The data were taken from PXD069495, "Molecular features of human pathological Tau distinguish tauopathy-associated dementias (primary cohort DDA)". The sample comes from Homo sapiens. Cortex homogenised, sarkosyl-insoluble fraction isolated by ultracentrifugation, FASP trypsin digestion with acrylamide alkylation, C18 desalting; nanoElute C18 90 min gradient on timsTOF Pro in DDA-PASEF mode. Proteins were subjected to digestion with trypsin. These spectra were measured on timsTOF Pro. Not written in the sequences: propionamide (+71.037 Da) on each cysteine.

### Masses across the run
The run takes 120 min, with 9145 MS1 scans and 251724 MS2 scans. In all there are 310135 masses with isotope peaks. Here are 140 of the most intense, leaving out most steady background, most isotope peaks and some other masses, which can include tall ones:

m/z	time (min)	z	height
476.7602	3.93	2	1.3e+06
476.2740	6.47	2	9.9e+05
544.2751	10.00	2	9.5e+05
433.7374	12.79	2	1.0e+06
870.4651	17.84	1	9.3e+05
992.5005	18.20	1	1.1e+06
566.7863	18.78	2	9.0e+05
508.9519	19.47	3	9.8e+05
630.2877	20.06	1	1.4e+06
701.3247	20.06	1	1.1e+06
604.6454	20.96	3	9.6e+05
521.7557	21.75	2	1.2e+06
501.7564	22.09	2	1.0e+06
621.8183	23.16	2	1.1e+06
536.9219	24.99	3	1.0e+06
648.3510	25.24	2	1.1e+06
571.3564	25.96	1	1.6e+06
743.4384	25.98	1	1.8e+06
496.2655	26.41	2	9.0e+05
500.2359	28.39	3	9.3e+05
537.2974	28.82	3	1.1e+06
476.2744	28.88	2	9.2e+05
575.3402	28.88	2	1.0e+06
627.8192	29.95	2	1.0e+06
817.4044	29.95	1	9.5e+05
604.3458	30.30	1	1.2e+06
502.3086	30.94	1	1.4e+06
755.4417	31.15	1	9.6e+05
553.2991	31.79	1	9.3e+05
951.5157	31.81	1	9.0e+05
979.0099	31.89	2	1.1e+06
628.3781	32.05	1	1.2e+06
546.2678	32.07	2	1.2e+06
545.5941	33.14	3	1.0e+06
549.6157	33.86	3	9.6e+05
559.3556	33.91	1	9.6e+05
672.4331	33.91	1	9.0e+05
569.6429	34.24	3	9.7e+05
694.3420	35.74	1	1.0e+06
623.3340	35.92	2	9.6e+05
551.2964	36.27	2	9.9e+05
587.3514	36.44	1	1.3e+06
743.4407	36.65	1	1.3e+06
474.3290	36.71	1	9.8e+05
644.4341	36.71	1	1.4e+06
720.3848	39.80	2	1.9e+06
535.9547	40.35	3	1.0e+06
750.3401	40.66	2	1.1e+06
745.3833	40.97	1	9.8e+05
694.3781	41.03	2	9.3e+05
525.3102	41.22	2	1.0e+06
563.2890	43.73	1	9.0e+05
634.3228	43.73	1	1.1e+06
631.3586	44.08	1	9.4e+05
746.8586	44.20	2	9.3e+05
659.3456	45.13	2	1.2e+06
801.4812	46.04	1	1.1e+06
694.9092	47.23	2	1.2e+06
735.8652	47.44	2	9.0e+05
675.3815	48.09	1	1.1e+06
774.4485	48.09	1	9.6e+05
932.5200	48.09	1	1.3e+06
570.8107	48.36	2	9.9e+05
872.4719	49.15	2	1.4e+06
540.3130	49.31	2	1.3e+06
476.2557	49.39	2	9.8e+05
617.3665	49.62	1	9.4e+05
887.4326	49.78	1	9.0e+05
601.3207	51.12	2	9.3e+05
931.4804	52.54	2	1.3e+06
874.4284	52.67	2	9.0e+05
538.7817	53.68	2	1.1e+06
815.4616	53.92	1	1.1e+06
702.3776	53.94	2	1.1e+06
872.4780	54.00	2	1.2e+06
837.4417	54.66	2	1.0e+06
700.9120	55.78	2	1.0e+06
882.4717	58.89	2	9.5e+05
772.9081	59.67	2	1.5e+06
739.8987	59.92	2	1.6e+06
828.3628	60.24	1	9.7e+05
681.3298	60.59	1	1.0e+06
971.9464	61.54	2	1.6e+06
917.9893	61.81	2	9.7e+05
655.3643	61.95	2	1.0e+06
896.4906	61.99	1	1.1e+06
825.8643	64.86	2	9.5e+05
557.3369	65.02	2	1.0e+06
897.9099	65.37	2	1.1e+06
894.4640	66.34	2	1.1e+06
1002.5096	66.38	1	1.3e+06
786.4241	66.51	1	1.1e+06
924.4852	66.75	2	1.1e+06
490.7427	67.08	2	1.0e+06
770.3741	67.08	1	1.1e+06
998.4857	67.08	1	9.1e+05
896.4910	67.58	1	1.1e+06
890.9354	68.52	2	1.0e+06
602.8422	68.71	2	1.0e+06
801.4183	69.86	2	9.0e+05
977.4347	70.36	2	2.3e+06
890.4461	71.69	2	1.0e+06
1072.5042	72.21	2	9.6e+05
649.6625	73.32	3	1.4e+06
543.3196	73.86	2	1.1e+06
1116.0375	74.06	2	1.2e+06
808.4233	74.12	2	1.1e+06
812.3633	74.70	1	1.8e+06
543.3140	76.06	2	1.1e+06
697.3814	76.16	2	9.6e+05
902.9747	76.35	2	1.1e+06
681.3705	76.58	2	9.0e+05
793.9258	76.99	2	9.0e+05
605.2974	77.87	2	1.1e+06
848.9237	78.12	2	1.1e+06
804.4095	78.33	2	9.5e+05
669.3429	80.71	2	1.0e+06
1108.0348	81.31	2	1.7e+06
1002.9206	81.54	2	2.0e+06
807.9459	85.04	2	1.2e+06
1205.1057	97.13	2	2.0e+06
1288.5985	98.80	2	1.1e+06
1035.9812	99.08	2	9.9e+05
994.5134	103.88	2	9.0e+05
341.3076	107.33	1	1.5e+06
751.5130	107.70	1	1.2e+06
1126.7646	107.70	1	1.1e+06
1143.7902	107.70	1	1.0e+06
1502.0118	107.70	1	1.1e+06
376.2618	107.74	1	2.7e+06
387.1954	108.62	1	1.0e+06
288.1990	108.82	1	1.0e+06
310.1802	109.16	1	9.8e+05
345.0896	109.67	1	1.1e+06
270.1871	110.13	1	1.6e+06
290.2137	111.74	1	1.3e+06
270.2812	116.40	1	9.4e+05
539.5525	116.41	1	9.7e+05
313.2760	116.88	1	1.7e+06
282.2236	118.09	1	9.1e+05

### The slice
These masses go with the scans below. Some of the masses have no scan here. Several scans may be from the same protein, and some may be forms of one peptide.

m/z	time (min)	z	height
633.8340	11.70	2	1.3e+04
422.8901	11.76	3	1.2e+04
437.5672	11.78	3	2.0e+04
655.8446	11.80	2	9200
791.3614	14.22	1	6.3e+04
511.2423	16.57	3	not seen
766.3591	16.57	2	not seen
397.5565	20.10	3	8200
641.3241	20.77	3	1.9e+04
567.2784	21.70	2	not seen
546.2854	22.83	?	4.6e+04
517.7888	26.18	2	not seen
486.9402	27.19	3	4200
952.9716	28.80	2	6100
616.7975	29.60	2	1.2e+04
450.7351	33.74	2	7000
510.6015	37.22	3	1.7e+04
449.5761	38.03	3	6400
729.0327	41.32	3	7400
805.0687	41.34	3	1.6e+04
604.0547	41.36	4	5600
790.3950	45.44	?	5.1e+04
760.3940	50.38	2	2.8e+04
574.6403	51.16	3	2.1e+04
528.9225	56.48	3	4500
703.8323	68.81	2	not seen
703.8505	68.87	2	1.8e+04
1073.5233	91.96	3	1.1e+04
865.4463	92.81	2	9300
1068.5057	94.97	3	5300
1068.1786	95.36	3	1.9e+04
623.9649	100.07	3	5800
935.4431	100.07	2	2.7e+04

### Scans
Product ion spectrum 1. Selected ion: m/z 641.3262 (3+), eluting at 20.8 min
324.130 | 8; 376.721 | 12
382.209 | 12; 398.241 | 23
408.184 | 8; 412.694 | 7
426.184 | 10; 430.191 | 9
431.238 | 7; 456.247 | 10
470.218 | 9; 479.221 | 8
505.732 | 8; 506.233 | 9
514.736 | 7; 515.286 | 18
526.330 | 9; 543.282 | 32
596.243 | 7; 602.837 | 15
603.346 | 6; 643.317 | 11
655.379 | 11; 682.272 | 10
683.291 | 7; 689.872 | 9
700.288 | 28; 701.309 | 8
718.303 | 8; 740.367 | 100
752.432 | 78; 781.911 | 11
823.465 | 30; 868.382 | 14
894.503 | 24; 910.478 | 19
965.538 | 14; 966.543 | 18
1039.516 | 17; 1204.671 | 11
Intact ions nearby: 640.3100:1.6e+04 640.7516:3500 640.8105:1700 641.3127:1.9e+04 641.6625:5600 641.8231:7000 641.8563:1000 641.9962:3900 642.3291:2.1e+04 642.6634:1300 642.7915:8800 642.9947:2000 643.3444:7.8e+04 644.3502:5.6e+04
Peptide call: QSSGPSSSPAAAAAPEKPGPK
Confidence in the match: high, 99%
From: CAP-Gly domain-containing linker protein 2 (CLIP2, Q9UDT6)
Peak labels: y(7)^2 = 376.721, internal-PAAAA = 382.209, y(4) = 398.241, y(5) = 526.330, y(13)^2 = 602.837, y(6) = 655.379, y(15)^2 = 689.872, b(8)-H2O = 700.288, b(8) = 718.303, y(7) = 752.432, y(17)^2 = 781.911, y(8) = 823.465, b(10)-H2O = 868.382, y(9) = 894.503, y(10) = 965.538, y(13) = 1204.671

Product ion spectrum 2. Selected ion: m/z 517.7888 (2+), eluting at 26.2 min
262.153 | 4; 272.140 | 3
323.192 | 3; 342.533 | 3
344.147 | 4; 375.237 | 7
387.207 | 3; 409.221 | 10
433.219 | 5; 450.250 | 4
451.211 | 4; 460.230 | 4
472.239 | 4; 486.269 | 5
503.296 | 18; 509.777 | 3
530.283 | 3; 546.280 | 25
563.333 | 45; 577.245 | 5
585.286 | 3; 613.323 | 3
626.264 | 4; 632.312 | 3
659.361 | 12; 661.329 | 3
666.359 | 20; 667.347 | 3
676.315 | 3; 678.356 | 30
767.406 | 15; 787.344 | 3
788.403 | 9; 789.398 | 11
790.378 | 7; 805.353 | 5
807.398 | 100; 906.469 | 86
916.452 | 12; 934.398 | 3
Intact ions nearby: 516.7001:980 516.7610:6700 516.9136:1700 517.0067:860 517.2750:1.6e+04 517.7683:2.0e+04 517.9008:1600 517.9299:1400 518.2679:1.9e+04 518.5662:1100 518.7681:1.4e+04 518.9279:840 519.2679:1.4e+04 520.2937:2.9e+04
Peptide call: KVEDLQFR
Confidence in the match: high, 99%
From: CAP-Gly domain-containing linker protein 2 (CLIP2, Q9UDT6) (or a close relative)
Peak labels: internal-VED = 344.147, y(3)-NH3 = 433.219, y(3) = 450.250, b(4) = 472.239, y(4) = 563.333, y(5)-NH3 = 661.329, y(5) = 678.356, y(6)-H2O = 789.398, y(6)-NH3 = 790.378, y(6) = 807.398, y(7) = 906.469

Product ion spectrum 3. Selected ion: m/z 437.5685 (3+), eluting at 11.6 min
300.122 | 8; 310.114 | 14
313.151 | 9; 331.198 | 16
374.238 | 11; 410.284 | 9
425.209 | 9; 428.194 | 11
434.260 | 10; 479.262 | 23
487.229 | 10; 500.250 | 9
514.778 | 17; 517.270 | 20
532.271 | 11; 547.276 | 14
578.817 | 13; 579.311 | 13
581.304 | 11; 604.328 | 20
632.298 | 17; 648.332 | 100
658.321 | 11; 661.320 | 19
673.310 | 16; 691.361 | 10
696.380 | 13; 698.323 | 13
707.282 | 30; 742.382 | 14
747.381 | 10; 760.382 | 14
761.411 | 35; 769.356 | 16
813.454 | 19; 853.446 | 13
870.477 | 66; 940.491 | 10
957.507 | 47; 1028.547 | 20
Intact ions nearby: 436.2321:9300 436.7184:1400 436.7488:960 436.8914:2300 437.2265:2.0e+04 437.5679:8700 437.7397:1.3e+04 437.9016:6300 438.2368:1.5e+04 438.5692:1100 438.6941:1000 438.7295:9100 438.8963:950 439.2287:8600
Peptide call: GPGAASGGERPNLK
Confidence in the match: fairly high, 90%
From: Ras-related protein Rab-1B (RAB1B, Q9H0U4) (or a close relative)
Peak labels: y(3) = 374.238, y(9)^2 = 479.262, y(10)^2 = 514.778, y(7) = 813.454, y(8)-NH3 = 853.446, y(8) = 870.477, y(9)-NH3 = 940.491, y(9) = 957.507, y(10) = 1028.547

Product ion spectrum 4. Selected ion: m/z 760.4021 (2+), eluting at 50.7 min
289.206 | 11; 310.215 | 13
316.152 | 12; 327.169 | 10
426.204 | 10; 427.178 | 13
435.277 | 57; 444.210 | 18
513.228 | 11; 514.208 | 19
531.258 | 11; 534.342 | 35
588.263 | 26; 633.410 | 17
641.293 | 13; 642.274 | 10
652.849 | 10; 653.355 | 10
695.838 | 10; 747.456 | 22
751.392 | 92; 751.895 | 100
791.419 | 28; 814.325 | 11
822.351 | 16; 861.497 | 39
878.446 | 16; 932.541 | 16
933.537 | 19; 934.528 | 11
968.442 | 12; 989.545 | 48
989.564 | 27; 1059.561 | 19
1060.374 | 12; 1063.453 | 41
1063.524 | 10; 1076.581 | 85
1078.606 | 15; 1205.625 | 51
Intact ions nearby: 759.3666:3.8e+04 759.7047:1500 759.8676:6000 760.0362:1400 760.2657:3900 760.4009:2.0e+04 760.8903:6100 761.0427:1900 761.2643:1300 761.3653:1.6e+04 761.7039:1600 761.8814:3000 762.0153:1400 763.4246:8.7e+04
Peptide call: QSVESGANNVVFIR
Confidence in the match: high, 99%
From: THUMP domain-containing protein 1 (THUMPD1, Q9NXG2)
Peak labels: internal-SVE = 316.152, b(4)-H2O = 426.204, b(4)-NH3 = 427.178, y(3) = 435.277, b(4) = 444.210, b(5)-H2O = 513.228, b(5)-NH3 = 514.208, y(4) = 534.342, b(6) = 588.263, y(5) = 633.410, b(7)-H2O = 641.293, b(7)-NH3 = 642.274, y(12)^2 = 652.849, y(12)^2+i = 653.355, y(6) = 747.456, precursor-H2O^2 = 751.392, precursor-NH3^2 = 751.895, y(7) = 861.497, y(8) = 932.541, b(10)-H2O = 968.442, y(9) = 989.545, y(10)-NH3 = 1059.561, y(10) = 1076.581, y(11) = 1205.625

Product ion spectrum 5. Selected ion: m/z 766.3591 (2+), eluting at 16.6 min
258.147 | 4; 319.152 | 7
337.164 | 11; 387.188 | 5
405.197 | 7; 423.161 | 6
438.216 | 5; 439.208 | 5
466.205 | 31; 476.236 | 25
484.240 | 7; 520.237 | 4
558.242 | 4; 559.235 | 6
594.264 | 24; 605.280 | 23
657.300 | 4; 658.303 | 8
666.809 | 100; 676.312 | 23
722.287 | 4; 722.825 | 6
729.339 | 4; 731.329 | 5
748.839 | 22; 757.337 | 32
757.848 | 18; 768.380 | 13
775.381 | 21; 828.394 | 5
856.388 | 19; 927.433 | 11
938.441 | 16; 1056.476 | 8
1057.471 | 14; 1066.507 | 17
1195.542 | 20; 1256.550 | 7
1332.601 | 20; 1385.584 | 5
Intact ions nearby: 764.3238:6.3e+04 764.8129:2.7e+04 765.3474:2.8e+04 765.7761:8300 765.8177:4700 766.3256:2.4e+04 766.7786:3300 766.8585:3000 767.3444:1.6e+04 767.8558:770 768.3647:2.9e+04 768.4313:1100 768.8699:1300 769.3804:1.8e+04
Peptide call: AQHEQYVAEAEEK
Confidence in the match: high, 99%
From: CAP-Gly domain-containing linker protein 2 (CLIP2, Q9UDT6)
Peak labels: y(2)-H2O = 258.147, b(3)-H2O = 319.152, b(3) = 337.164, y(3)-H2O = 387.188, y(3) = 405.197, b(4) = 466.205, y(4) = 476.236, b(9)-NH3^2 = 520.237, b(5) = 594.264, y(5) = 605.280, y(6)-H2O = 658.303, y(11)^2 = 666.809, y(6) = 676.312, b(6) = 757.337, precursor-NH3^2 = 757.848, y(7) = 775.381, b(7) = 856.388, b(8) = 927.433, y(8) = 938.441, b(9) = 1056.476, y(9) = 1066.507, y(10) = 1195.542, b(11) = 1256.550, y(11) = 1332.601, b(12) = 1385.584

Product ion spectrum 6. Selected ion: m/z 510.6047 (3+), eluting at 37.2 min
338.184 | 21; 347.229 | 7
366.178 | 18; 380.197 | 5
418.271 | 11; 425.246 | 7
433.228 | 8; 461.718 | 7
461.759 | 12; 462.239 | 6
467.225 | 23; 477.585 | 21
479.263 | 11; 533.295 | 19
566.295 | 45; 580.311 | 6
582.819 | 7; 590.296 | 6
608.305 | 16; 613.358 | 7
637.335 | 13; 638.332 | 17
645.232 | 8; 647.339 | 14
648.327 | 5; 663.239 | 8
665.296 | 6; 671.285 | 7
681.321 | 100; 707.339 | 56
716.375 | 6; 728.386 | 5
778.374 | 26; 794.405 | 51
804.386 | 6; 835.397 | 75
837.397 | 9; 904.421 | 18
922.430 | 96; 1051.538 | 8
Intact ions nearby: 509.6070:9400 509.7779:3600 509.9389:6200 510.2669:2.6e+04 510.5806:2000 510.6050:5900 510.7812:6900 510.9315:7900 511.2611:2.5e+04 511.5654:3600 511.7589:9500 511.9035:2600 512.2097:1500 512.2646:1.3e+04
Peptide call: VHELEKLDVEYR
Confidence in the match: high, 99%
From: CAP-Gly domain-containing linker protein 2 (CLIP2, Q9UDT6)
Peak labels: y(2) = 338.184, b(3) = 366.178, internal-HEL = 380.197, b(7)^2 = 425.246, y(7)^2 = 461.759, y(3) = 467.225, y(11)^3 = 477.585, b(4) = 479.263, y(4) = 566.295, a(5) = 580.311, y(9)^2 = 582.819, b(5)-H2O = 590.296, b(5) = 608.305, y(10)-H2O^2 = 638.332, y(10)^2 = 647.339, y(5) = 681.321, y(6) = 794.405, y(8) = 1051.538

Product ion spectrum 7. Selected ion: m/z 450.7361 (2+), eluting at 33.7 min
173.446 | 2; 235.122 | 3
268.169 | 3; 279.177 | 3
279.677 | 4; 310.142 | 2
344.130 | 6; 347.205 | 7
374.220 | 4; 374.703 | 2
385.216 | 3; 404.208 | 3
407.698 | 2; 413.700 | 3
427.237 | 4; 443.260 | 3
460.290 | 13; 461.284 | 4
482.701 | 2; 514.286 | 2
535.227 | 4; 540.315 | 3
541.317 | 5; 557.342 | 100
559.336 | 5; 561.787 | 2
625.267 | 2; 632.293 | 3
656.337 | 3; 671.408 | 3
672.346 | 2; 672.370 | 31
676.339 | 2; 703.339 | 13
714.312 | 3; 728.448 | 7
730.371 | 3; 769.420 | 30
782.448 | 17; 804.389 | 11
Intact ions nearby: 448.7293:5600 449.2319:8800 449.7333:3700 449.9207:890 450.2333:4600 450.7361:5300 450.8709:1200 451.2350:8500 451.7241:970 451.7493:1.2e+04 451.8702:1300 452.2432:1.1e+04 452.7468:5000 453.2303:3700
Peptide call: MPDPITAR
Confidence in the match: high, 99%
From: Serine hydrolase RBBP9 (RBBP9, O75884)
Peak labels: y(5)^2 = 279.177, internal-PDP = 310.142, b(3) = 344.130, y(3) = 347.205, y(7)^2 = 385.216, y(4)-NH3 = 443.260, y(4) = 460.290, y(5)-NH3 = 540.315, y(5) = 557.342, y(6) = 672.370, y(7) = 769.420

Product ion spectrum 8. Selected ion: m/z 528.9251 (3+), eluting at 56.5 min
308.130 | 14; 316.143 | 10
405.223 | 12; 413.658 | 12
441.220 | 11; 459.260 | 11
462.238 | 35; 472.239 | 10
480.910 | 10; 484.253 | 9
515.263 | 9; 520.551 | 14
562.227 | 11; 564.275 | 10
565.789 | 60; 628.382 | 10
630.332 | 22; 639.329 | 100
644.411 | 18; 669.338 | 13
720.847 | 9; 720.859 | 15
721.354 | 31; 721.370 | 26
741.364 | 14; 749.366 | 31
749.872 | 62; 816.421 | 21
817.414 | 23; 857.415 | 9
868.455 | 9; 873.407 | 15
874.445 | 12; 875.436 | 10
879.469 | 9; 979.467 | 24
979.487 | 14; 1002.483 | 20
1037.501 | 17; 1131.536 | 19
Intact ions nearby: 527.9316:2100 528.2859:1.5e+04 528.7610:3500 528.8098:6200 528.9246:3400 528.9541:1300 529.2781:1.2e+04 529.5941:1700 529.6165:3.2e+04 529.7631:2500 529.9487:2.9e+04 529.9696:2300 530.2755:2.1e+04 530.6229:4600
Peptide call: SGYFTRPWQWEK
Confidence in the match: high, 99%
From: Serine hydrolase RBBP9 (RBBP9, O75884)
Peak labels: b(3) = 308.130, internal-FTR = 405.223, y(3) = 462.238, y(10)^3 = 480.910, y(7)^2 = 515.263, y(8)^2 = 565.789, y(9)-H2O^2 = 630.332, y(9)^2 = 639.329, y(10)^2 = 720.859, y(11)^2 = 749.366

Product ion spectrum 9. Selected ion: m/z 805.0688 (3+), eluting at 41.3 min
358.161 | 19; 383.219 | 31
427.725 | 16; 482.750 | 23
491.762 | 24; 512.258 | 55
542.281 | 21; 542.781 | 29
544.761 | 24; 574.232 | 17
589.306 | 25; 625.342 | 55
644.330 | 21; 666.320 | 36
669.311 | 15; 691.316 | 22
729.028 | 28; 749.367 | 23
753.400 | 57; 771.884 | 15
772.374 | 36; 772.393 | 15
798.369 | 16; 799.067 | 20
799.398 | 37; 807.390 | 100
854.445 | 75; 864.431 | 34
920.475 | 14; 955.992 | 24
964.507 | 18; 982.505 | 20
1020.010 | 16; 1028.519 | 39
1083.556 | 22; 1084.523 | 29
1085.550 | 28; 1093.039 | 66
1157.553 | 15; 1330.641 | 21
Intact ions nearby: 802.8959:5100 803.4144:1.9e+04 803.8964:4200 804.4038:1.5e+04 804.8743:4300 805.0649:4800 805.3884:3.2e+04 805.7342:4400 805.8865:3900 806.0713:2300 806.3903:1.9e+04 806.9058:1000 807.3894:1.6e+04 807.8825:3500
Peptide call: VEEESITKGDLETQTQLEHAR
Confidence in the match: high, 99%
From: CAP-Gly domain-containing linker protein 2 (CLIP2, Q9UDT6)
Peak labels: b(3) = 358.161, y(3) = 383.219, y(7)^2 = 427.725, y(8)-H2O^2 = 482.750, y(8)^2 = 491.762, y(4) = 512.258, y(9)^2 = 542.281, b(10)^2 = 544.761, b(5) = 574.232, y(5) = 625.342, b(6)-H2O = 669.311, y(19)^3 = 729.028, y(13)^2 = 749.367, y(6) = 753.400, precursor-H2O^3 = 799.067, precursor-NH3^3 = 799.398, y(7) = 854.445, y(16)^2 = 920.475, y(8)-H2O = 964.507, y(8) = 982.505, y(18)-NH3^2 = 1020.010, y(18)^2 = 1028.519, y(9) = 1083.556, b(19)^2 = 1084.523, y(19)^2 = 1093.039, y(20)^2 = 1157.553, b(12) = 1330.641

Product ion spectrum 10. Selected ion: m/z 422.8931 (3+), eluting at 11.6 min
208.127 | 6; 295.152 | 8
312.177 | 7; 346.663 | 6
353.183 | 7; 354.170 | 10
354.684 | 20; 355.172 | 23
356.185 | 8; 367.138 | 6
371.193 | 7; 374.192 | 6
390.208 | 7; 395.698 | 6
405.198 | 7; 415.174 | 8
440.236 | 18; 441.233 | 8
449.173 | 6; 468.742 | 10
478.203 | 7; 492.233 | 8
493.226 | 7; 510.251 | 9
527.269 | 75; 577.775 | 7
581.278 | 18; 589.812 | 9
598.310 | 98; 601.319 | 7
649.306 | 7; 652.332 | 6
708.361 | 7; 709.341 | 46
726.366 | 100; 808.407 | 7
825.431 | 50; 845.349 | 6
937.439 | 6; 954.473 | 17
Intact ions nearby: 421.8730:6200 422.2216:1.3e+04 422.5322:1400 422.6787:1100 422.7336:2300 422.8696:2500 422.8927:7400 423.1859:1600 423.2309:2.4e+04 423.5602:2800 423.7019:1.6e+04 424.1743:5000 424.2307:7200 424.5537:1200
Peptide call: AQLEVQASQHR
Confidence in the match: high, 99%
From: CAP-Gly domain-containing linker protein 2 (CLIP2, Q9UDT6)
Peak labels: y(2)-NH3 = 295.152, y(2) = 312.177, internal-QLE-H2O = 353.183, y(6)-H2O^2 = 354.684, y(6)-NH3^2 = 355.172, internal-QLE = 371.193, y(3) = 440.236, y(8)-H2O^2 = 468.742, y(4) = 527.269, y(5)-NH3 = 581.278, y(5) = 598.310, b(6)-NH3 = 652.332, y(6)-H2O = 708.361, y(6)-NH3 = 709.341, y(6) = 726.366, y(7)-NH3 = 808.407, y(7) = 825.431, y(8)-NH3 = 937.439, y(8) = 954.473

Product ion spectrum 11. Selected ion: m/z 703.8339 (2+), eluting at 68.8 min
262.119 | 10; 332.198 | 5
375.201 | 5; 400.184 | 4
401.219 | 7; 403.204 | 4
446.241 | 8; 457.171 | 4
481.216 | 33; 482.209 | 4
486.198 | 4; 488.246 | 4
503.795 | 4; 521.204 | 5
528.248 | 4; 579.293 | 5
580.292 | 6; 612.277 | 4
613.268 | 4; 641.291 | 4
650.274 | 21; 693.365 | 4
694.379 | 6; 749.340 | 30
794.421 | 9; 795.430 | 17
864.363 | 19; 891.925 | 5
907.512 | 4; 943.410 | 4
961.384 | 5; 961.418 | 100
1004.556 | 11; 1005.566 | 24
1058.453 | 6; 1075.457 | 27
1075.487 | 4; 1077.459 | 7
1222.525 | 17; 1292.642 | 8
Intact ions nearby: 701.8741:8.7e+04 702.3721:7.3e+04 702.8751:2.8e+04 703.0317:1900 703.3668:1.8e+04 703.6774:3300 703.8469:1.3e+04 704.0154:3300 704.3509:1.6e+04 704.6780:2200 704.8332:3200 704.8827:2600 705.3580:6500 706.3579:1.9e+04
Peptide call: ALFNPDVCWDR
Confidence in the match: high, 99%
From: Cytochrome c oxidase subunit NDUFA4 (NDUFA4, O00483)
Peak labels: internal-FN = 262.119, b(3) = 332.198, internal-LFN = 375.201, b(4) = 446.241, y(7)^2 = 481.216, internal-PDVC = 486.198, b(6)-NH3 = 641.291, y(4) = 650.274, y(5) = 749.340, y(6) = 864.363, y(7)-H2O = 943.410, y(7) = 961.418, y(8)-NH3 = 1058.453, y(8) = 1075.457, y(9) = 1222.525

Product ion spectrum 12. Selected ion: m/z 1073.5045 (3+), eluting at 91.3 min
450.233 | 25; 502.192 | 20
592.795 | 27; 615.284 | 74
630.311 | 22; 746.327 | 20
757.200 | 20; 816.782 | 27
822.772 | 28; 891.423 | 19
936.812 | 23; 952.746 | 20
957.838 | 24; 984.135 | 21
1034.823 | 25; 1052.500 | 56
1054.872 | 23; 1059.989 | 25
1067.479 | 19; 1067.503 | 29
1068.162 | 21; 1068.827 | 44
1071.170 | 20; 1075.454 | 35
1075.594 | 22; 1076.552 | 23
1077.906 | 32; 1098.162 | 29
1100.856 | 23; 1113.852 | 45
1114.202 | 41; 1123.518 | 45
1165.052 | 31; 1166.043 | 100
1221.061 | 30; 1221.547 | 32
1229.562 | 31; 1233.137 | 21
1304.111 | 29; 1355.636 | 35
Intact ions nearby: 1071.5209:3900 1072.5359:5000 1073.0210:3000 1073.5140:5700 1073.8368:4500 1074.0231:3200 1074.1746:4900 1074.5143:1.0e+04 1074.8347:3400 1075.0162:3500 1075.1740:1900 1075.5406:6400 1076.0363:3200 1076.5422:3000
Peptide call: CPETLFQPSFIGM(ox)ESAGIHETTYNSIMK
Confidence in the match: very low, 35%
Runners-up: CPETLFQPSFIGMESAGIHETTYNSIM(ox)K [very low, 20%]
From: Actin, alpha cardiac muscle 1 (ACTC1, P68032) (or a close relative), if the peptide is right
Peak labels, taking the likeliest candidate: b(4) = 502.192, b(5) = 615.284, precursor-H2O^3 = 1067.503, y(21)^2 = 1165.052, b(10) = 1221.547

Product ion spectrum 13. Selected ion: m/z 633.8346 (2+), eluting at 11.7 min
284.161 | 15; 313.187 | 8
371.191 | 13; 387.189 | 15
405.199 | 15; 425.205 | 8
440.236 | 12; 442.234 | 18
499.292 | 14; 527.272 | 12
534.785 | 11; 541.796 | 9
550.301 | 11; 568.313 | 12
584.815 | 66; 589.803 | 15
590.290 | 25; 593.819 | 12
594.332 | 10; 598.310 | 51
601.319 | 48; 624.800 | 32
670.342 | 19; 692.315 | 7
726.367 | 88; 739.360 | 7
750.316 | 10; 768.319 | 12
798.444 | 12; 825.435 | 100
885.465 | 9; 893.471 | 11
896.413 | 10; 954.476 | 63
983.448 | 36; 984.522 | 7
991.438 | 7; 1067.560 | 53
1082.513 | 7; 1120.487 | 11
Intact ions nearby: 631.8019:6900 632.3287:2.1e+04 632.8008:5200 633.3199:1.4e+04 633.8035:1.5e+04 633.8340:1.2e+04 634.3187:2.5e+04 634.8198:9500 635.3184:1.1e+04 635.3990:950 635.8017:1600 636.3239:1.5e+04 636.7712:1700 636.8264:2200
The same neutral mass as scan 10, at another charge and at about the same time. Shared peaks include that scan's y(3), y(4), y(5), y(6), y(7) and y(8).
Peptide call: AQLEVQASQHR
Confidence in the match: high, 99%
From: CAP-Gly domain-containing linker protein 2 (CLIP2, Q9UDT6)
Peak labels: b(3) = 313.187, internal-QLE = 371.191, b(4)-NH3 = 425.205, y(3) = 440.236, b(4) = 442.234, y(4) = 527.272, y(10)-NH3^2 = 589.803, y(5) = 598.310, y(6) = 726.367, y(7) = 825.435, y(8) = 954.476, y(9) = 1067.560

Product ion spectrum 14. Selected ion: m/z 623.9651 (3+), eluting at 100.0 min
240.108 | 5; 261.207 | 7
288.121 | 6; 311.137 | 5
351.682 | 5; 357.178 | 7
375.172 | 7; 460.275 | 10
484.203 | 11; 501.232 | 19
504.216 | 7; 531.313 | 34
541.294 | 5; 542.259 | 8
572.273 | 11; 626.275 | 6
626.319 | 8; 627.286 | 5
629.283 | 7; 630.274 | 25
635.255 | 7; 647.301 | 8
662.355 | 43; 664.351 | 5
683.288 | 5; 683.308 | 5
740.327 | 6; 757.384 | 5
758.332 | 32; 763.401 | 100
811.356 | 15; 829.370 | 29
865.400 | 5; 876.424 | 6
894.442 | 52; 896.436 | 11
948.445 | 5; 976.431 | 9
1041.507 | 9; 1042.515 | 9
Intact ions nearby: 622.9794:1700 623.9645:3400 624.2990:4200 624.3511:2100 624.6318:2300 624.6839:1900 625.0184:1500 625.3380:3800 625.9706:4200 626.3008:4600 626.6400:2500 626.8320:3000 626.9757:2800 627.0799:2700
Peptide call: N(deam)ATNVEQAFMTMAAEIK
Confidence in the match: fairly high, 95%
From: Ras-related protein Rab-1B (RAB1B, Q9H0U4) (or a close relative)
Peak labels: b(3) = 288.121, internal-VEQ = 357.178, internal-TMAA = 375.172, y(4) = 460.275, b(5)-NH3 = 484.203, b(5) = 501.232, y(5) = 531.313, b(6) = 630.274, y(6) = 662.355, b(7)-H2O = 740.327, b(7) = 758.332, y(7) = 763.401, b(8)-H2O = 811.356, b(8) = 829.370, y(8)-H2O = 876.424, y(8) = 894.442, a(9) = 948.445, b(9) = 976.431, y(9) = 1041.507, y(9)+i = 1042.515

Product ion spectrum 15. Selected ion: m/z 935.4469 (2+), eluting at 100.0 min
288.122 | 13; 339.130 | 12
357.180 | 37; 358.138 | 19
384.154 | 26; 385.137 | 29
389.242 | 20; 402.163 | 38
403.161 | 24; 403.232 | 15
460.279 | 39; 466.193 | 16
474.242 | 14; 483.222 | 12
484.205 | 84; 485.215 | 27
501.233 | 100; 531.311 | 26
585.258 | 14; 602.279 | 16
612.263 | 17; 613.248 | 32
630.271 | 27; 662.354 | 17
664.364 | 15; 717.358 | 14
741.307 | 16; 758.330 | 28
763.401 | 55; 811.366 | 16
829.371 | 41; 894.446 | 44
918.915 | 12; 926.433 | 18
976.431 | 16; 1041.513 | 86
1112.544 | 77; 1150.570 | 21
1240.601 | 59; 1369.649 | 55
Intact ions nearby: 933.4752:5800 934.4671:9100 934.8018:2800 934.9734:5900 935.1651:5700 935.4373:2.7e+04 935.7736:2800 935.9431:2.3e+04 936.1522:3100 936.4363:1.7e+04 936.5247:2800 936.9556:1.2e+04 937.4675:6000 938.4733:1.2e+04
Same neutral mass as scan 14, at another charge and at about the same time. The peaks in common include that scan's b(8), b(9), y(4), y(5), y(6), y(7), y(8) and y(9).
Peptide call: N(deam)ATNVEQAFMTMAAEIK
Confidence in the match: fairly high, 90%
Runners-up: NATN(deam)VEQAFMTMAAEIK [very low, 5%]
From: Ras-related protein Rab-1B (RAB1B, Q9H0U4) (or a close relative)
Peak labels, taking the likeliest candidate: b(3) = 288.122, b(4)-H2O = 384.154, b(4)-NH3 = 385.137, y(3) = 389.242, b(4) = 402.163, internal-MAAE = 403.161, y(4) = 460.279, b(5)-H2O = 483.222, b(5)-NH3 = 484.205, b(5) = 501.233, y(5) = 531.311, a(6) = 602.279, b(6)-H2O = 612.263, b(6)-NH3 = 613.248, b(6) = 630.271, y(6) = 662.354, b(7)-NH3 = 741.307, b(7) = 758.330, y(7) = 763.401, b(8)-H2O = 811.366, b(8) = 829.371, y(8) = 894.446, precursor-H2O^2 = 926.433, b(9) = 976.431, y(9) = 1041.513, y(10) = 1112.544, y(11) = 1240.601, y(12) = 1369.649

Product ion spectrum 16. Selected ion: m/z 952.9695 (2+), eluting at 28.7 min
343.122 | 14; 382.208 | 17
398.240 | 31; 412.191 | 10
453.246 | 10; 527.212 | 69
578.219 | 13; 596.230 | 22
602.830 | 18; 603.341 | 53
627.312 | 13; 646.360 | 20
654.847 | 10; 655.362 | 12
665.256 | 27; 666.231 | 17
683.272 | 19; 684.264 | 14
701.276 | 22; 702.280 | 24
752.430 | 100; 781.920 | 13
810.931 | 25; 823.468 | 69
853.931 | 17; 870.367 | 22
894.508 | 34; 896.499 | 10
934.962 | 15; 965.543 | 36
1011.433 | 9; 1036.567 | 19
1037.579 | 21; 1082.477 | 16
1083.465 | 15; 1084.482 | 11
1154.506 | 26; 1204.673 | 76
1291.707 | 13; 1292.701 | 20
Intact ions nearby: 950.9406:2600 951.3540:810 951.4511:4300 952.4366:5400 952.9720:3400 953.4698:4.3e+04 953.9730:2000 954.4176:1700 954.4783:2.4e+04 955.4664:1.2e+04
Against scan 1, the neutral mass is about 17.03 Da lighter. The peaks in common include scan 1's y(4), y(7), y(8), y(9), y(10), y(13), y(13)^2 and y(17)^2. Moved by the same mass: scan 1's b(8) to 701.276.
Peptide call: (pyro)-QSSGPSSSPAAAAAPEKPGPK
Confidence in the match: high, 99%
From: CAP-Gly domain-containing linker protein 2 (CLIP2, Q9UDT6)
Peak labels: b(4) = 343.122, internal-PAAAA = 382.208, y(4) = 398.240, internal-PAAAAA = 453.246, b(6) = 527.212, b(7)-H2O = 596.230, y(13)^2 = 602.830, y(14)^2 = 646.360, b(8)-H2O = 683.272, b(8) = 701.276, y(7) = 752.430, y(17)^2 = 781.920, y(8) = 823.468, y(19)^2 = 853.931, y(9) = 894.508, y(10) = 965.543, b(12) = 1011.433, y(11) = 1036.567, y(11)+i = 1037.579, b(13) = 1082.477, y(13) = 1204.673, y(14) = 1291.707, y(14)+i = 1292.701

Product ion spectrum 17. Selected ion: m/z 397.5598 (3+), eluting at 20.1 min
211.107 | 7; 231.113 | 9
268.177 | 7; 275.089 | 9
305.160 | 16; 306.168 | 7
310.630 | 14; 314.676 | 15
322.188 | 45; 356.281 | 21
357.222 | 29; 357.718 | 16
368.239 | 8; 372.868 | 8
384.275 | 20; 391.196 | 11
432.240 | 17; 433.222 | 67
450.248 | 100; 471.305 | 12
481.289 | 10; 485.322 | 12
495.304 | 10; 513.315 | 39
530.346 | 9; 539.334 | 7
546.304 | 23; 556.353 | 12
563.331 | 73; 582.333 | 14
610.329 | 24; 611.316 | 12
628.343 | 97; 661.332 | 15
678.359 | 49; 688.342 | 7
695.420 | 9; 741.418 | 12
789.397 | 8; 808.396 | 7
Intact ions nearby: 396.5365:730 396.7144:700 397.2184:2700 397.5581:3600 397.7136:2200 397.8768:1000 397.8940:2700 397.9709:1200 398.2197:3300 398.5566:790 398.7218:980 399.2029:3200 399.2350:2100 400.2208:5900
Compared with scan 2, the neutral mass is about 156.09 Da heavier. Recurring here: that scan's y(3), y(4) and y(5). Shifted by that mass: that scan's b(4) to 628.343 (b(5) here).
Peptide call: RKVEDLQFR
Confidence in the match: high, 99%
From: CAP-Gly domain-containing linker protein 2 (CLIP2, Q9UDT6) (or a close relative)
Peak labels: b(2)-NH3 = 268.177, y(2)-NH3 = 305.160, b(5)^2 = 314.676, y(2) = 322.188, a(3) = 356.281, b(3) = 384.275, y(3)-H2O = 432.240, y(3)-NH3 = 433.222, y(3) = 450.248, a(4) = 485.322, b(4)-H2O = 495.304, b(4) = 513.315, y(4)-NH3 = 546.304, y(4) = 563.331, b(5)-H2O = 610.329, b(5)-NH3 = 611.316, b(5) = 628.343, y(5)-NH3 = 661.332, y(5) = 678.359, b(6) = 741.418, y(6)-H2O = 789.397

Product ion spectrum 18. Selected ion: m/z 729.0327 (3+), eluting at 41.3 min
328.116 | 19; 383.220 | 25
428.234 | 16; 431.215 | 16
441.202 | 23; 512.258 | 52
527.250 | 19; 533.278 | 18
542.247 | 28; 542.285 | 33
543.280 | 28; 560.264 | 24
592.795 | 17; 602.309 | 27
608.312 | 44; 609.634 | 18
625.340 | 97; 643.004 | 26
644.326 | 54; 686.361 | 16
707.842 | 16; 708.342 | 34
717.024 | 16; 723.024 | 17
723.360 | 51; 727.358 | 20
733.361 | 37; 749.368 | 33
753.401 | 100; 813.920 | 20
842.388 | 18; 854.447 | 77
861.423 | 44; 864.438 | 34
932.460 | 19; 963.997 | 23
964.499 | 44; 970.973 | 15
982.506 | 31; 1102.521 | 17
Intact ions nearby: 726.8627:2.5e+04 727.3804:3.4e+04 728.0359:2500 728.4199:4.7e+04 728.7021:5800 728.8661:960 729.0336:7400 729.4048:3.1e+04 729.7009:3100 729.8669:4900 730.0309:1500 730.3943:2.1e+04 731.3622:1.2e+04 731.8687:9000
Compared with scan 9, this peptide measures about 228.11 Da lighter. The peaks in common include that scan's y(3), y(4), y(5), y(6), y(7), y(8), y(9)^2 and y(13)^2. Shifted by that mass: scan 9's b(12) to 1102.521 (b(10) here).
Peptide call: EESITKGDLETQTQLEHAR
Confidence in the match: high, 99%
From: CAP-Gly domain-containing linker protein 2 (CLIP2, Q9UDT6)
Peak labels: b(3)-H2O = 328.116, y(3) = 383.220, internal-ESIT = 431.215, b(4)-H2O = 441.202, y(4) = 512.258, y(9)-H2O^2 = 533.278, b(5)-H2O = 542.247, y(9)^2 = 542.285, y(5)-NH3 = 608.312, y(5) = 625.340, y(17)^3 = 643.004, b(13)-H2O^2 = 707.842, precursor-H2O^3 = 723.024, precursor-NH3^3 = 723.360, b(7)-H2O = 727.358, y(13)^2 = 749.368, y(6) = 753.401, b(8)-H2O = 842.388, y(7) = 854.447, y(17)^2 = 963.997, y(8)-H2O = 964.499, y(8) = 982.506, b(10) = 1102.521

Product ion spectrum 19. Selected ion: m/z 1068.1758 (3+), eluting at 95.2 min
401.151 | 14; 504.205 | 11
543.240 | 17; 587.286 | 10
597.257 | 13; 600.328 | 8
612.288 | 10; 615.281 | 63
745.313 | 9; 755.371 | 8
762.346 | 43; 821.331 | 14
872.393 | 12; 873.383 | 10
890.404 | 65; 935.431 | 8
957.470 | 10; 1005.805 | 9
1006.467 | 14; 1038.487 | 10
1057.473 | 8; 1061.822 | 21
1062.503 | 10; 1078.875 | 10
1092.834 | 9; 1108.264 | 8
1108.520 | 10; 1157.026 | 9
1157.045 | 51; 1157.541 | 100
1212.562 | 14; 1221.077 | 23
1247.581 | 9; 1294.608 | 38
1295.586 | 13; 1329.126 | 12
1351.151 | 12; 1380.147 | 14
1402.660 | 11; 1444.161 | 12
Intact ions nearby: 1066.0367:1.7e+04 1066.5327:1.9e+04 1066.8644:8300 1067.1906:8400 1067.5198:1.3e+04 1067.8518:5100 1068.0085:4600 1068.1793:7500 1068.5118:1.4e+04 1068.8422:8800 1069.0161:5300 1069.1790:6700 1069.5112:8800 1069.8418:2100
Peptide call: CPETLFQPSFIGMESAGIHETTYNSIMK
Confidence in the match: fairly high, 90%
From: Actin, alpha cardiac muscle 1 (ACTC1, P68032) (or a close relative)
Peak labels: b(3) = 401.151, a(5) = 587.286, y(10)^2 = 612.288, b(5) = 615.281, y(6) = 755.371, b(6) = 762.346, b(7)-H2O = 872.393, b(7)-NH3 = 873.383, b(7) = 890.404, y(8) = 957.470, b(9)-NH3 = 1057.473, y(20)^2 = 1108.520, y(21)^2 = 1157.045, y(21)^2+i = 1157.541, y(22)-NH3^2 = 1212.562, y(22)^2 = 1221.077, y(23)^2 = 1294.608, y(24)^2 = 1351.151

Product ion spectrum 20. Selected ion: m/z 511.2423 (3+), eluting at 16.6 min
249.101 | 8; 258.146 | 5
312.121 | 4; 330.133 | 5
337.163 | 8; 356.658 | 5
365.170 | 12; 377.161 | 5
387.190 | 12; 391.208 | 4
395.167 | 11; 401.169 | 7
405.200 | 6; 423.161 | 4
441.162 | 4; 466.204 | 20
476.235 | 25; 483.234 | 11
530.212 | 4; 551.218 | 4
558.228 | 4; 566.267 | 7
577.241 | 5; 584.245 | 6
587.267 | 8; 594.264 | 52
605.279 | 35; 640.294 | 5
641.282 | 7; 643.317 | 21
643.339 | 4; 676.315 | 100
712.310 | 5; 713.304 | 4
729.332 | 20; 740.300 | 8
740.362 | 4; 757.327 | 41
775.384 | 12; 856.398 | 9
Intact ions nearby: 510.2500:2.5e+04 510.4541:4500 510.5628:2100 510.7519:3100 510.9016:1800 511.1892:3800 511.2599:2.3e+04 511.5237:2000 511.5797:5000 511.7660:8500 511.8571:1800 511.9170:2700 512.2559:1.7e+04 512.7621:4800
The same neutral mass as scan 5, at another charge and at about the same time. Shared peaks include that scan's b(5), b(6), b(7), y(3), y(4), y(5), y(6) and y(7).
Peptide call: AQHEQYVAEAEEK
Confidence in the match: high, 99%
From: CAP-Gly domain-containing linker protein 2 (CLIP2, Q9UDT6)
Peak labels: y(2)-H2O = 258.146, b(3) = 337.163, y(3)-H2O = 387.190, internal-QHE = 395.167, internal-AEAE = 401.169, y(3) = 405.200, b(4) = 466.204, y(4) = 476.235, internal-HEQY = 558.228, a(5) = 566.267, b(5)-NH3 = 577.241, y(5)-H2O = 587.267, b(5) = 594.264, y(5) = 605.279, y(6) = 676.315, a(6) = 729.332, b(6)-NH3 = 740.300, b(6) = 757.327, y(7) = 775.384, b(7) = 856.398

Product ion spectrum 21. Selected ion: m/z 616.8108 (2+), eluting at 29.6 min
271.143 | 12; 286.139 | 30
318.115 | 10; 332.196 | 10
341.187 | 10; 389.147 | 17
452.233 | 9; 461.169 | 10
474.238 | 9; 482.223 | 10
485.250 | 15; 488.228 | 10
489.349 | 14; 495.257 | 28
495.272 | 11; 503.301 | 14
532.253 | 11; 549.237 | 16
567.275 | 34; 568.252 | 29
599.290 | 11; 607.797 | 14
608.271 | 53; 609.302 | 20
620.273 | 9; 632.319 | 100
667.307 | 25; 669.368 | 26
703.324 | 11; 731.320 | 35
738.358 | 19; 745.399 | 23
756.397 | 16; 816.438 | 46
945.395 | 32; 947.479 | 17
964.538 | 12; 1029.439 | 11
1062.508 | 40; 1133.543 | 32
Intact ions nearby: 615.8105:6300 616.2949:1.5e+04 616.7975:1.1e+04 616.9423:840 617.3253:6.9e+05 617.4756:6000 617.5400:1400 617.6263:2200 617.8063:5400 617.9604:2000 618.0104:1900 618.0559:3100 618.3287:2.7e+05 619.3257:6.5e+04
Peptide call: VADMALHYANK
Confidence in the match: high, 99%
From: T-complex protein 1 subunit theta (CCT8, P50990)
Peak labels: b(3) = 286.139, internal-ADM = 318.115, y(3) = 332.196, internal-ADMA = 389.147, y(8)^2 = 474.238, internal-ALHY = 485.250, y(4) = 495.257, y(10)^2 = 567.275, precursor-H2O^2 = 607.797, y(5) = 632.319, b(7) = 738.358, y(6) = 745.399, y(7) = 816.438, y(8) = 947.479, y(9) = 1062.508, y(10) = 1133.543

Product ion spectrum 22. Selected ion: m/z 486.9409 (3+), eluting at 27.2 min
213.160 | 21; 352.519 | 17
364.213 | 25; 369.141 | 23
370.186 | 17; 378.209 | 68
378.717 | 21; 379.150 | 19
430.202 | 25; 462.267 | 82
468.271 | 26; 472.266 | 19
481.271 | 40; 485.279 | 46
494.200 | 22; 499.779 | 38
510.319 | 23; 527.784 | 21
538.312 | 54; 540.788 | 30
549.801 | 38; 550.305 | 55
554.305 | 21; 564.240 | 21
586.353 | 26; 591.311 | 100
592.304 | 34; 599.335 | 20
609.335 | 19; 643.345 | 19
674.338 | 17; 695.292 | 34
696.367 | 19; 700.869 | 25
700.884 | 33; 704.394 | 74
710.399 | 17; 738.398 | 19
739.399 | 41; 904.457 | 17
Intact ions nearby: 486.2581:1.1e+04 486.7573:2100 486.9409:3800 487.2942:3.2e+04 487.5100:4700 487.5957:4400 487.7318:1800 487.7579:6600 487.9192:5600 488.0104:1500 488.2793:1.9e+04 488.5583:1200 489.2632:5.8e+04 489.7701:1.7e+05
Peptide call: RRLEAELETVSR
Confidence in the match: high, 99%
From: CAP-Gly domain-containing linker protein 2 (CLIP2, Q9UDT6)
Peak labels: b(6)^2 = 378.209, y(4) = 462.267, precursor-NH3^3 = 481.271, b(4)-NH3 = 538.312, b(9)-H2O^2 = 540.788, b(9)^2 = 549.801, y(5) = 591.311, b(10)^2 = 599.335, y(11)-NH3^2 = 643.345, y(6) = 704.394, b(6)-NH3 = 738.398

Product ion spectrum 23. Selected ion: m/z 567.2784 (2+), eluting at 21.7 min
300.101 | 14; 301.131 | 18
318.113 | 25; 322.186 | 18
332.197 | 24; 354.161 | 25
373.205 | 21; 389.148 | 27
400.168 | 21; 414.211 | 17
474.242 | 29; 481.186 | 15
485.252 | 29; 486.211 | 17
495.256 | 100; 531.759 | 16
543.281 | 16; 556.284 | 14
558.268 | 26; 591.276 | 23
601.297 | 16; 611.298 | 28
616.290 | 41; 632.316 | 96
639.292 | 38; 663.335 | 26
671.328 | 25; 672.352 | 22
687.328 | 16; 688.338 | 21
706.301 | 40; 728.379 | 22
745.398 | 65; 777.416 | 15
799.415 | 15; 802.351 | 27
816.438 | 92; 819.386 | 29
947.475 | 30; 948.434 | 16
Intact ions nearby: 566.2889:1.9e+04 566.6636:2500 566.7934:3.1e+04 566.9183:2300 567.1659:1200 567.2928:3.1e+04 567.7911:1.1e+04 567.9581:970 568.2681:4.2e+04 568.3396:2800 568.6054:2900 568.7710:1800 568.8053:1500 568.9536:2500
Against scan 21, the neutral mass is about 99.06 Da lighter. The peaks in common include scan 21's y(3), y(4), y(5), y(6), y(7), y(8) and y(8)^2. Moved by the same mass: scan 21's b(7) to 639.292 (b(6) here).
Peptide call: ADMALHYANK
Confidence in the match: high, 99%
From: T-complex protein 1 subunit theta (CCT8, P50990)
Peak labels: b(3)-H2O = 300.101, internal-HY = 301.131, b(3) = 318.113, internal-ALH = 322.186, y(3) = 332.197, y(6)^2 = 373.205, b(4) = 389.148, internal-LHY = 414.211, y(8)^2 = 474.242, internal-ALHY = 485.252, internal-HYAN = 486.211, y(4) = 495.256, y(9)^2 = 531.759, precursor-H2O^2 = 558.268, a(6) = 611.298, y(5) = 632.316, b(6) = 639.292, y(6)-NH3 = 728.379, y(6) = 745.398, y(7)-NH3 = 799.415, b(7) = 802.351, y(7) = 816.438, y(8) = 947.475

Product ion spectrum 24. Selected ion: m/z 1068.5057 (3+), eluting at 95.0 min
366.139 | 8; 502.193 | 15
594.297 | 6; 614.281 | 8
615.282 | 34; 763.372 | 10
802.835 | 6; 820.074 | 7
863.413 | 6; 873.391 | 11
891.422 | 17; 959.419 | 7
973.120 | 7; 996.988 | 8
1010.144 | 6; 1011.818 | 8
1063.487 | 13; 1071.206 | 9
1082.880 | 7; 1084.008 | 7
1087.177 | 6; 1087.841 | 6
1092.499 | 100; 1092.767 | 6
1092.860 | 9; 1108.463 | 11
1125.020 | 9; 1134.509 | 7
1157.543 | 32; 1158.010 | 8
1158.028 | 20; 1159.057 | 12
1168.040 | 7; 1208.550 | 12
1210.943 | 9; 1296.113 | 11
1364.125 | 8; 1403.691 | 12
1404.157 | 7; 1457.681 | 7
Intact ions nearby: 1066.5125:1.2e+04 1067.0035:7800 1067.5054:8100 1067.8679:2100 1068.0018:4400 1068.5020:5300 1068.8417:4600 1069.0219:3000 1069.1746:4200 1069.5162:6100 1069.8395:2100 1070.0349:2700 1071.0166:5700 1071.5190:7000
Peptide call: CPETLFQPSFIGMESAGIHETTYN(deam)SIMK
Confidence in the match: very low, 30%
Runners-up: CPETLFQPSFIGMESAGIHETTYNSIMK via the M+1 peak [very low, 5%]
From: Actin, alpha cardiac muscle 1 (ACTC1, P68032) (or a close relative), if the peptide is right
Peak labels, taking the likeliest candidate: b(4) = 502.193, b(5) = 615.282, b(7)-NH3 = 873.391, y(21)^2 = 1157.543, y(26)-H2O^2 = 1457.681

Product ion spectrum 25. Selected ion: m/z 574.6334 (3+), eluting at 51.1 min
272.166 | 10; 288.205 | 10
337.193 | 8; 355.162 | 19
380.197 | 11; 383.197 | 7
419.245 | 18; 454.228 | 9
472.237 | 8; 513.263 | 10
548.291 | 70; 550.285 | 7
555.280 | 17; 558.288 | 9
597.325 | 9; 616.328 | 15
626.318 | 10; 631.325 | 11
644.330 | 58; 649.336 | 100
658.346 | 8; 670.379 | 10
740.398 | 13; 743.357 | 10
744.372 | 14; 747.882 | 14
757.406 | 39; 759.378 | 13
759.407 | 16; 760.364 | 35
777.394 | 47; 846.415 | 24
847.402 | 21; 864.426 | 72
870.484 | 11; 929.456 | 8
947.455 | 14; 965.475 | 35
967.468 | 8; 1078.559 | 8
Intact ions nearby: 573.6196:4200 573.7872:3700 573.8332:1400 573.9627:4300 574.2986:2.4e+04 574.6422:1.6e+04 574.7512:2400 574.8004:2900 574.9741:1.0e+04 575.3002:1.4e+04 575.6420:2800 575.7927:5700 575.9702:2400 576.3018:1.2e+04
Peptide call: DKEVTALTSQTEMLR
Confidence in the match: high, 99%
From: CAP-Gly domain-containing linker protein 2 (CLIP2, Q9UDT6)
Peak labels: y(2) = 288.205, b(3)-H2O = 355.162, y(6)-H2O^2 = 380.197, y(3) = 419.245, b(4)-H2O = 454.228, b(4) = 472.237, y(4) = 548.291, b(5)-H2O = 555.280, a(6) = 616.328, b(6)-H2O = 626.318, y(5)-H2O = 631.325, b(6) = 644.330, y(5) = 649.336, b(7) = 757.406, y(6)-H2O = 759.378, y(6)-NH3 = 760.364, y(6) = 777.394, y(7)-H2O = 846.415, y(7)-NH3 = 847.402, y(7) = 864.426, y(8)-H2O = 947.455, y(8) = 965.475, y(9) = 1078.559

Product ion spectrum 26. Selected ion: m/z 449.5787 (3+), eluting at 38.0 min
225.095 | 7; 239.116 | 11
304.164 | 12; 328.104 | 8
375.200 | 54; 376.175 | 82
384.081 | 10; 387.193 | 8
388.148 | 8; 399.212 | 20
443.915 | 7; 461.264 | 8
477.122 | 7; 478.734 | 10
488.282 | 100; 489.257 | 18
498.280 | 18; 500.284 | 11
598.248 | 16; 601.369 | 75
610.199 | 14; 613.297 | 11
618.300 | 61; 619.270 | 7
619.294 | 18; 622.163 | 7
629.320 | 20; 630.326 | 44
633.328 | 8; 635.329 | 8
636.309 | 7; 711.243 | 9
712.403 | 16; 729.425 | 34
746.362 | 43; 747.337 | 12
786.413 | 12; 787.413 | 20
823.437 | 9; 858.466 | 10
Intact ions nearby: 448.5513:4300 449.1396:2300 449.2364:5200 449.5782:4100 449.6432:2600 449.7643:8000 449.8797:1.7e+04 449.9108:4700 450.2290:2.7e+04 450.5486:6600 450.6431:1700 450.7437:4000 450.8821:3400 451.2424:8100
Peptide call: QQHIE(-h2o)QLLAER
Confidence in the match: medium, 65%
From: CAP-Gly domain-containing linker protein 2 (CLIP2, Q9UDT6) (or a close relative), if the peptide is right
Peak labels: b(2)-H2O = 239.116, y(2) = 304.164, y(3) = 375.200, b(3)-H2O = 376.175, y(4) = 488.282, b(4)-H2O = 489.257, y(5) = 601.369, b(5) = 618.300, y(6)-NH3 = 712.403, y(6) = 729.425, b(6) = 746.362, y(7)-NH3 = 823.437

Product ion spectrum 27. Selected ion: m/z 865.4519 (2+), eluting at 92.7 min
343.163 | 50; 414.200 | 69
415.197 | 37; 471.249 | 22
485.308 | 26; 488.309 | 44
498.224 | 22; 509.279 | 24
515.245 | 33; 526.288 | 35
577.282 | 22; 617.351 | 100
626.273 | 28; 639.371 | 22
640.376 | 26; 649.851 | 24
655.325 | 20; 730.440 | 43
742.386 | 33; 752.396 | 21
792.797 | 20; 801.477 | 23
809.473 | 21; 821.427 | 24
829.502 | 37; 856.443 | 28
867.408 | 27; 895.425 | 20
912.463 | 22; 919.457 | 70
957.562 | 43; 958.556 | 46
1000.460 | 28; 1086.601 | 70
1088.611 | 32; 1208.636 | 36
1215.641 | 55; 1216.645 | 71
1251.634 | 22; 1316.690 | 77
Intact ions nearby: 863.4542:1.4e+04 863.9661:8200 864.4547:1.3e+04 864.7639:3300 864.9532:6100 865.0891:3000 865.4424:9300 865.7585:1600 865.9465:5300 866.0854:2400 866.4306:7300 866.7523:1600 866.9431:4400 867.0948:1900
Peptide call: DINATEEQVLEEIVK
Confidence in the match: high, 99%
From: Acyl-CoA synthetase short-chain family member 3, mitochondrial (ACSS3, Q9H6R3)
Peak labels: b(3) = 343.163, b(4) = 414.200, internal-VLEE = 471.249, y(4) = 488.309, b(5)-NH3 = 498.224, b(5) = 515.245, y(5) = 617.351, b(6)-H2O = 626.273, y(11)-H2O^2 = 649.851, y(6) = 730.440, y(13)-H2O^2 = 742.386, y(7) = 829.502, precursor-H2O^2 = 856.443, y(8) = 957.562, b(9) = 1000.460, y(9) = 1086.601, y(10) = 1215.641, y(10)+i = 1216.645, y(11) = 1316.690

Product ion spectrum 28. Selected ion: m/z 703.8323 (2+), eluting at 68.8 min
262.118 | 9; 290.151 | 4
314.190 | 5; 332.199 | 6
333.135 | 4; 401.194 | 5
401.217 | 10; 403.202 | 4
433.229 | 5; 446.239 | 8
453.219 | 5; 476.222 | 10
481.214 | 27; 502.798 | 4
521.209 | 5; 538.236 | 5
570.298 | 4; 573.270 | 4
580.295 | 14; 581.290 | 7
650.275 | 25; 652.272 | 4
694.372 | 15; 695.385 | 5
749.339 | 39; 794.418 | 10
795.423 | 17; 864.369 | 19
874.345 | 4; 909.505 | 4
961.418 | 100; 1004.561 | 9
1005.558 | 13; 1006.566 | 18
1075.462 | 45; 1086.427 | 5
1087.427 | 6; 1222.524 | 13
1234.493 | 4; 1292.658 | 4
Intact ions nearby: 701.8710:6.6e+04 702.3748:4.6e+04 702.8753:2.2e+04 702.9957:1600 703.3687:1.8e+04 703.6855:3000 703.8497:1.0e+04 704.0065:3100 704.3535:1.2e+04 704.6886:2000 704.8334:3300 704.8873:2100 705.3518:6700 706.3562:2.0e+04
The same precursor as scan 11 and at about the same time. Shared peaks include scan 11's b(4), y(4), y(5), y(6), y(7), y(7)^2, y(8) and y(9).
Peptide call: ALFNPDVCWDR
Confidence in the match: high, 99%
From: Cytochrome c oxidase subunit NDUFA4 (NDUFA4, O00483)
Peak labels: internal-FN = 262.118, y(2) = 290.151, b(3)-H2O = 314.190, b(3) = 332.199, b(4) = 446.239, y(3) = 476.222, y(7)^2 = 481.214, y(8)^2 = 538.236, y(4) = 650.275, y(5) = 749.339, y(6) = 864.369, y(7) = 961.418, y(8) = 1075.462, y(9) = 1222.524

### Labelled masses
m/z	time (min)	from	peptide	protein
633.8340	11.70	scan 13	AQLEVQASQHR	CLIP2
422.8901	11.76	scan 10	AQLEVQASQHR	CLIP2
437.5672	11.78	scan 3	GPGAASGGERPNLK	RAB1B (or a close relative)
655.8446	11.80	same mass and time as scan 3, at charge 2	GPGAASGGERPNLK	RAB1B (or a close relative)
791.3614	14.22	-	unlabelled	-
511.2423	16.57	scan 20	AQHEQYVAEAEEK	CLIP2
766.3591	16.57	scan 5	AQHEQYVAEAEEK	CLIP2
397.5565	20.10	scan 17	RKVEDLQFR	CLIP2 (or a close relative)
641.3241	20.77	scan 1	QSSGPSSSPAAAAAPEKPGPK	CLIP2
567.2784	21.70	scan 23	ADMALHYANK	CCT8
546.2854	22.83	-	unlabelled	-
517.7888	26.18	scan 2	KVEDLQFR	CLIP2 (or a close relative)
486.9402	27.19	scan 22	RRLEAELETVSR	CLIP2
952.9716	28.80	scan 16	(pyro)-QSSGPSSSPAAAAAPEKPGPK	CLIP2
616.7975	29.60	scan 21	VADMALHYANK	CCT8
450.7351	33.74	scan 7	MPDPITAR	RBBP9
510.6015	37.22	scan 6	VHELEKLDVEYR	CLIP2
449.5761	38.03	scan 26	QQHIE(-h2o)QLLAER (uncertain)	CLIP2 (or a close relative), if the peptide is right
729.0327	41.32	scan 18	EESITKGDLETQTQLEHAR	CLIP2
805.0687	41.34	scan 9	VEEESITKGDLETQTQLEHAR	CLIP2
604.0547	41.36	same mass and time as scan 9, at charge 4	VEEESITKGDLETQTQLEHAR	CLIP2
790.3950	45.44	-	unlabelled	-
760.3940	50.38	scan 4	QSVESGANNVVFIR	THUMPD1
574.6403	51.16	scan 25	DKEVTALTSQTEMLR	CLIP2
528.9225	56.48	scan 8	SGYFTRPWQWEK	RBBP9
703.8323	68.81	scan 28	ALFNPDVCWDR	NDUFA4
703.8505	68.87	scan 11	ALFNPDVCWDR	NDUFA4
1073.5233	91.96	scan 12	CPETLFQPSFIGM(ox)ESAGIHETTYNSIMK (only a guess)	ACTC1 (or a close relative), if the peptide is right
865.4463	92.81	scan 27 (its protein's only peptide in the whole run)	DINATEEQVLEEIVK	ACSS3 (rests on one peptide)
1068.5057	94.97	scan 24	CPETLFQPSFIGMESAGIHETTYN(deam)SIMK (only a guess)	ACTC1 (or a close relative), if the peptide is right
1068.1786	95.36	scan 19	CPETLFQPSFIGMESAGIHETTYNSIMK	ACTC1 (or a close relative)
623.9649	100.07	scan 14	N(deam)ATNVEQAFMTMAAEIK	RAB1B (or a close relative)
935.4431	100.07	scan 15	N(deam)ATNVEQAFMTMAAEIK (site uncertain)	RAB1B (or a close relative)

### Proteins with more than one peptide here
- Scans 1, 2, 5, 6, 9, 10, 13, 16, 17, 18, 20, 22 and 25: 10 peptides of CAP-Gly domain-containing linker protein 2 (CLIP2, Q9UDT6). These scans cover residues 47-67, 401-413, 440-469, 705-715, 732-743, 836-850 and 875-886 of its 1046 residues. 2 of the peptides could also come from a close relative. Scan 26 may belong here too.
- Scans 3, 14 and 15: 2 peptides of Ras-related protein Rab-1B (RAB1B, Q9H0U4). These scans cover residues 154-170 and 174-187 of its 201 residues. Each could also come from a close relative.
- Scans 7 and 8: 2 peptides of Serine hydrolase RBBP9 (RBBP9, O75884). These scans cover residues 44-51 and 111-122 of its 186 residues.
- Scans 21 and 23: 2 peptides of T-complex protein 1 subunit theta (CCT8, P50990). These scans cover residues 297-307 of its 548 residues.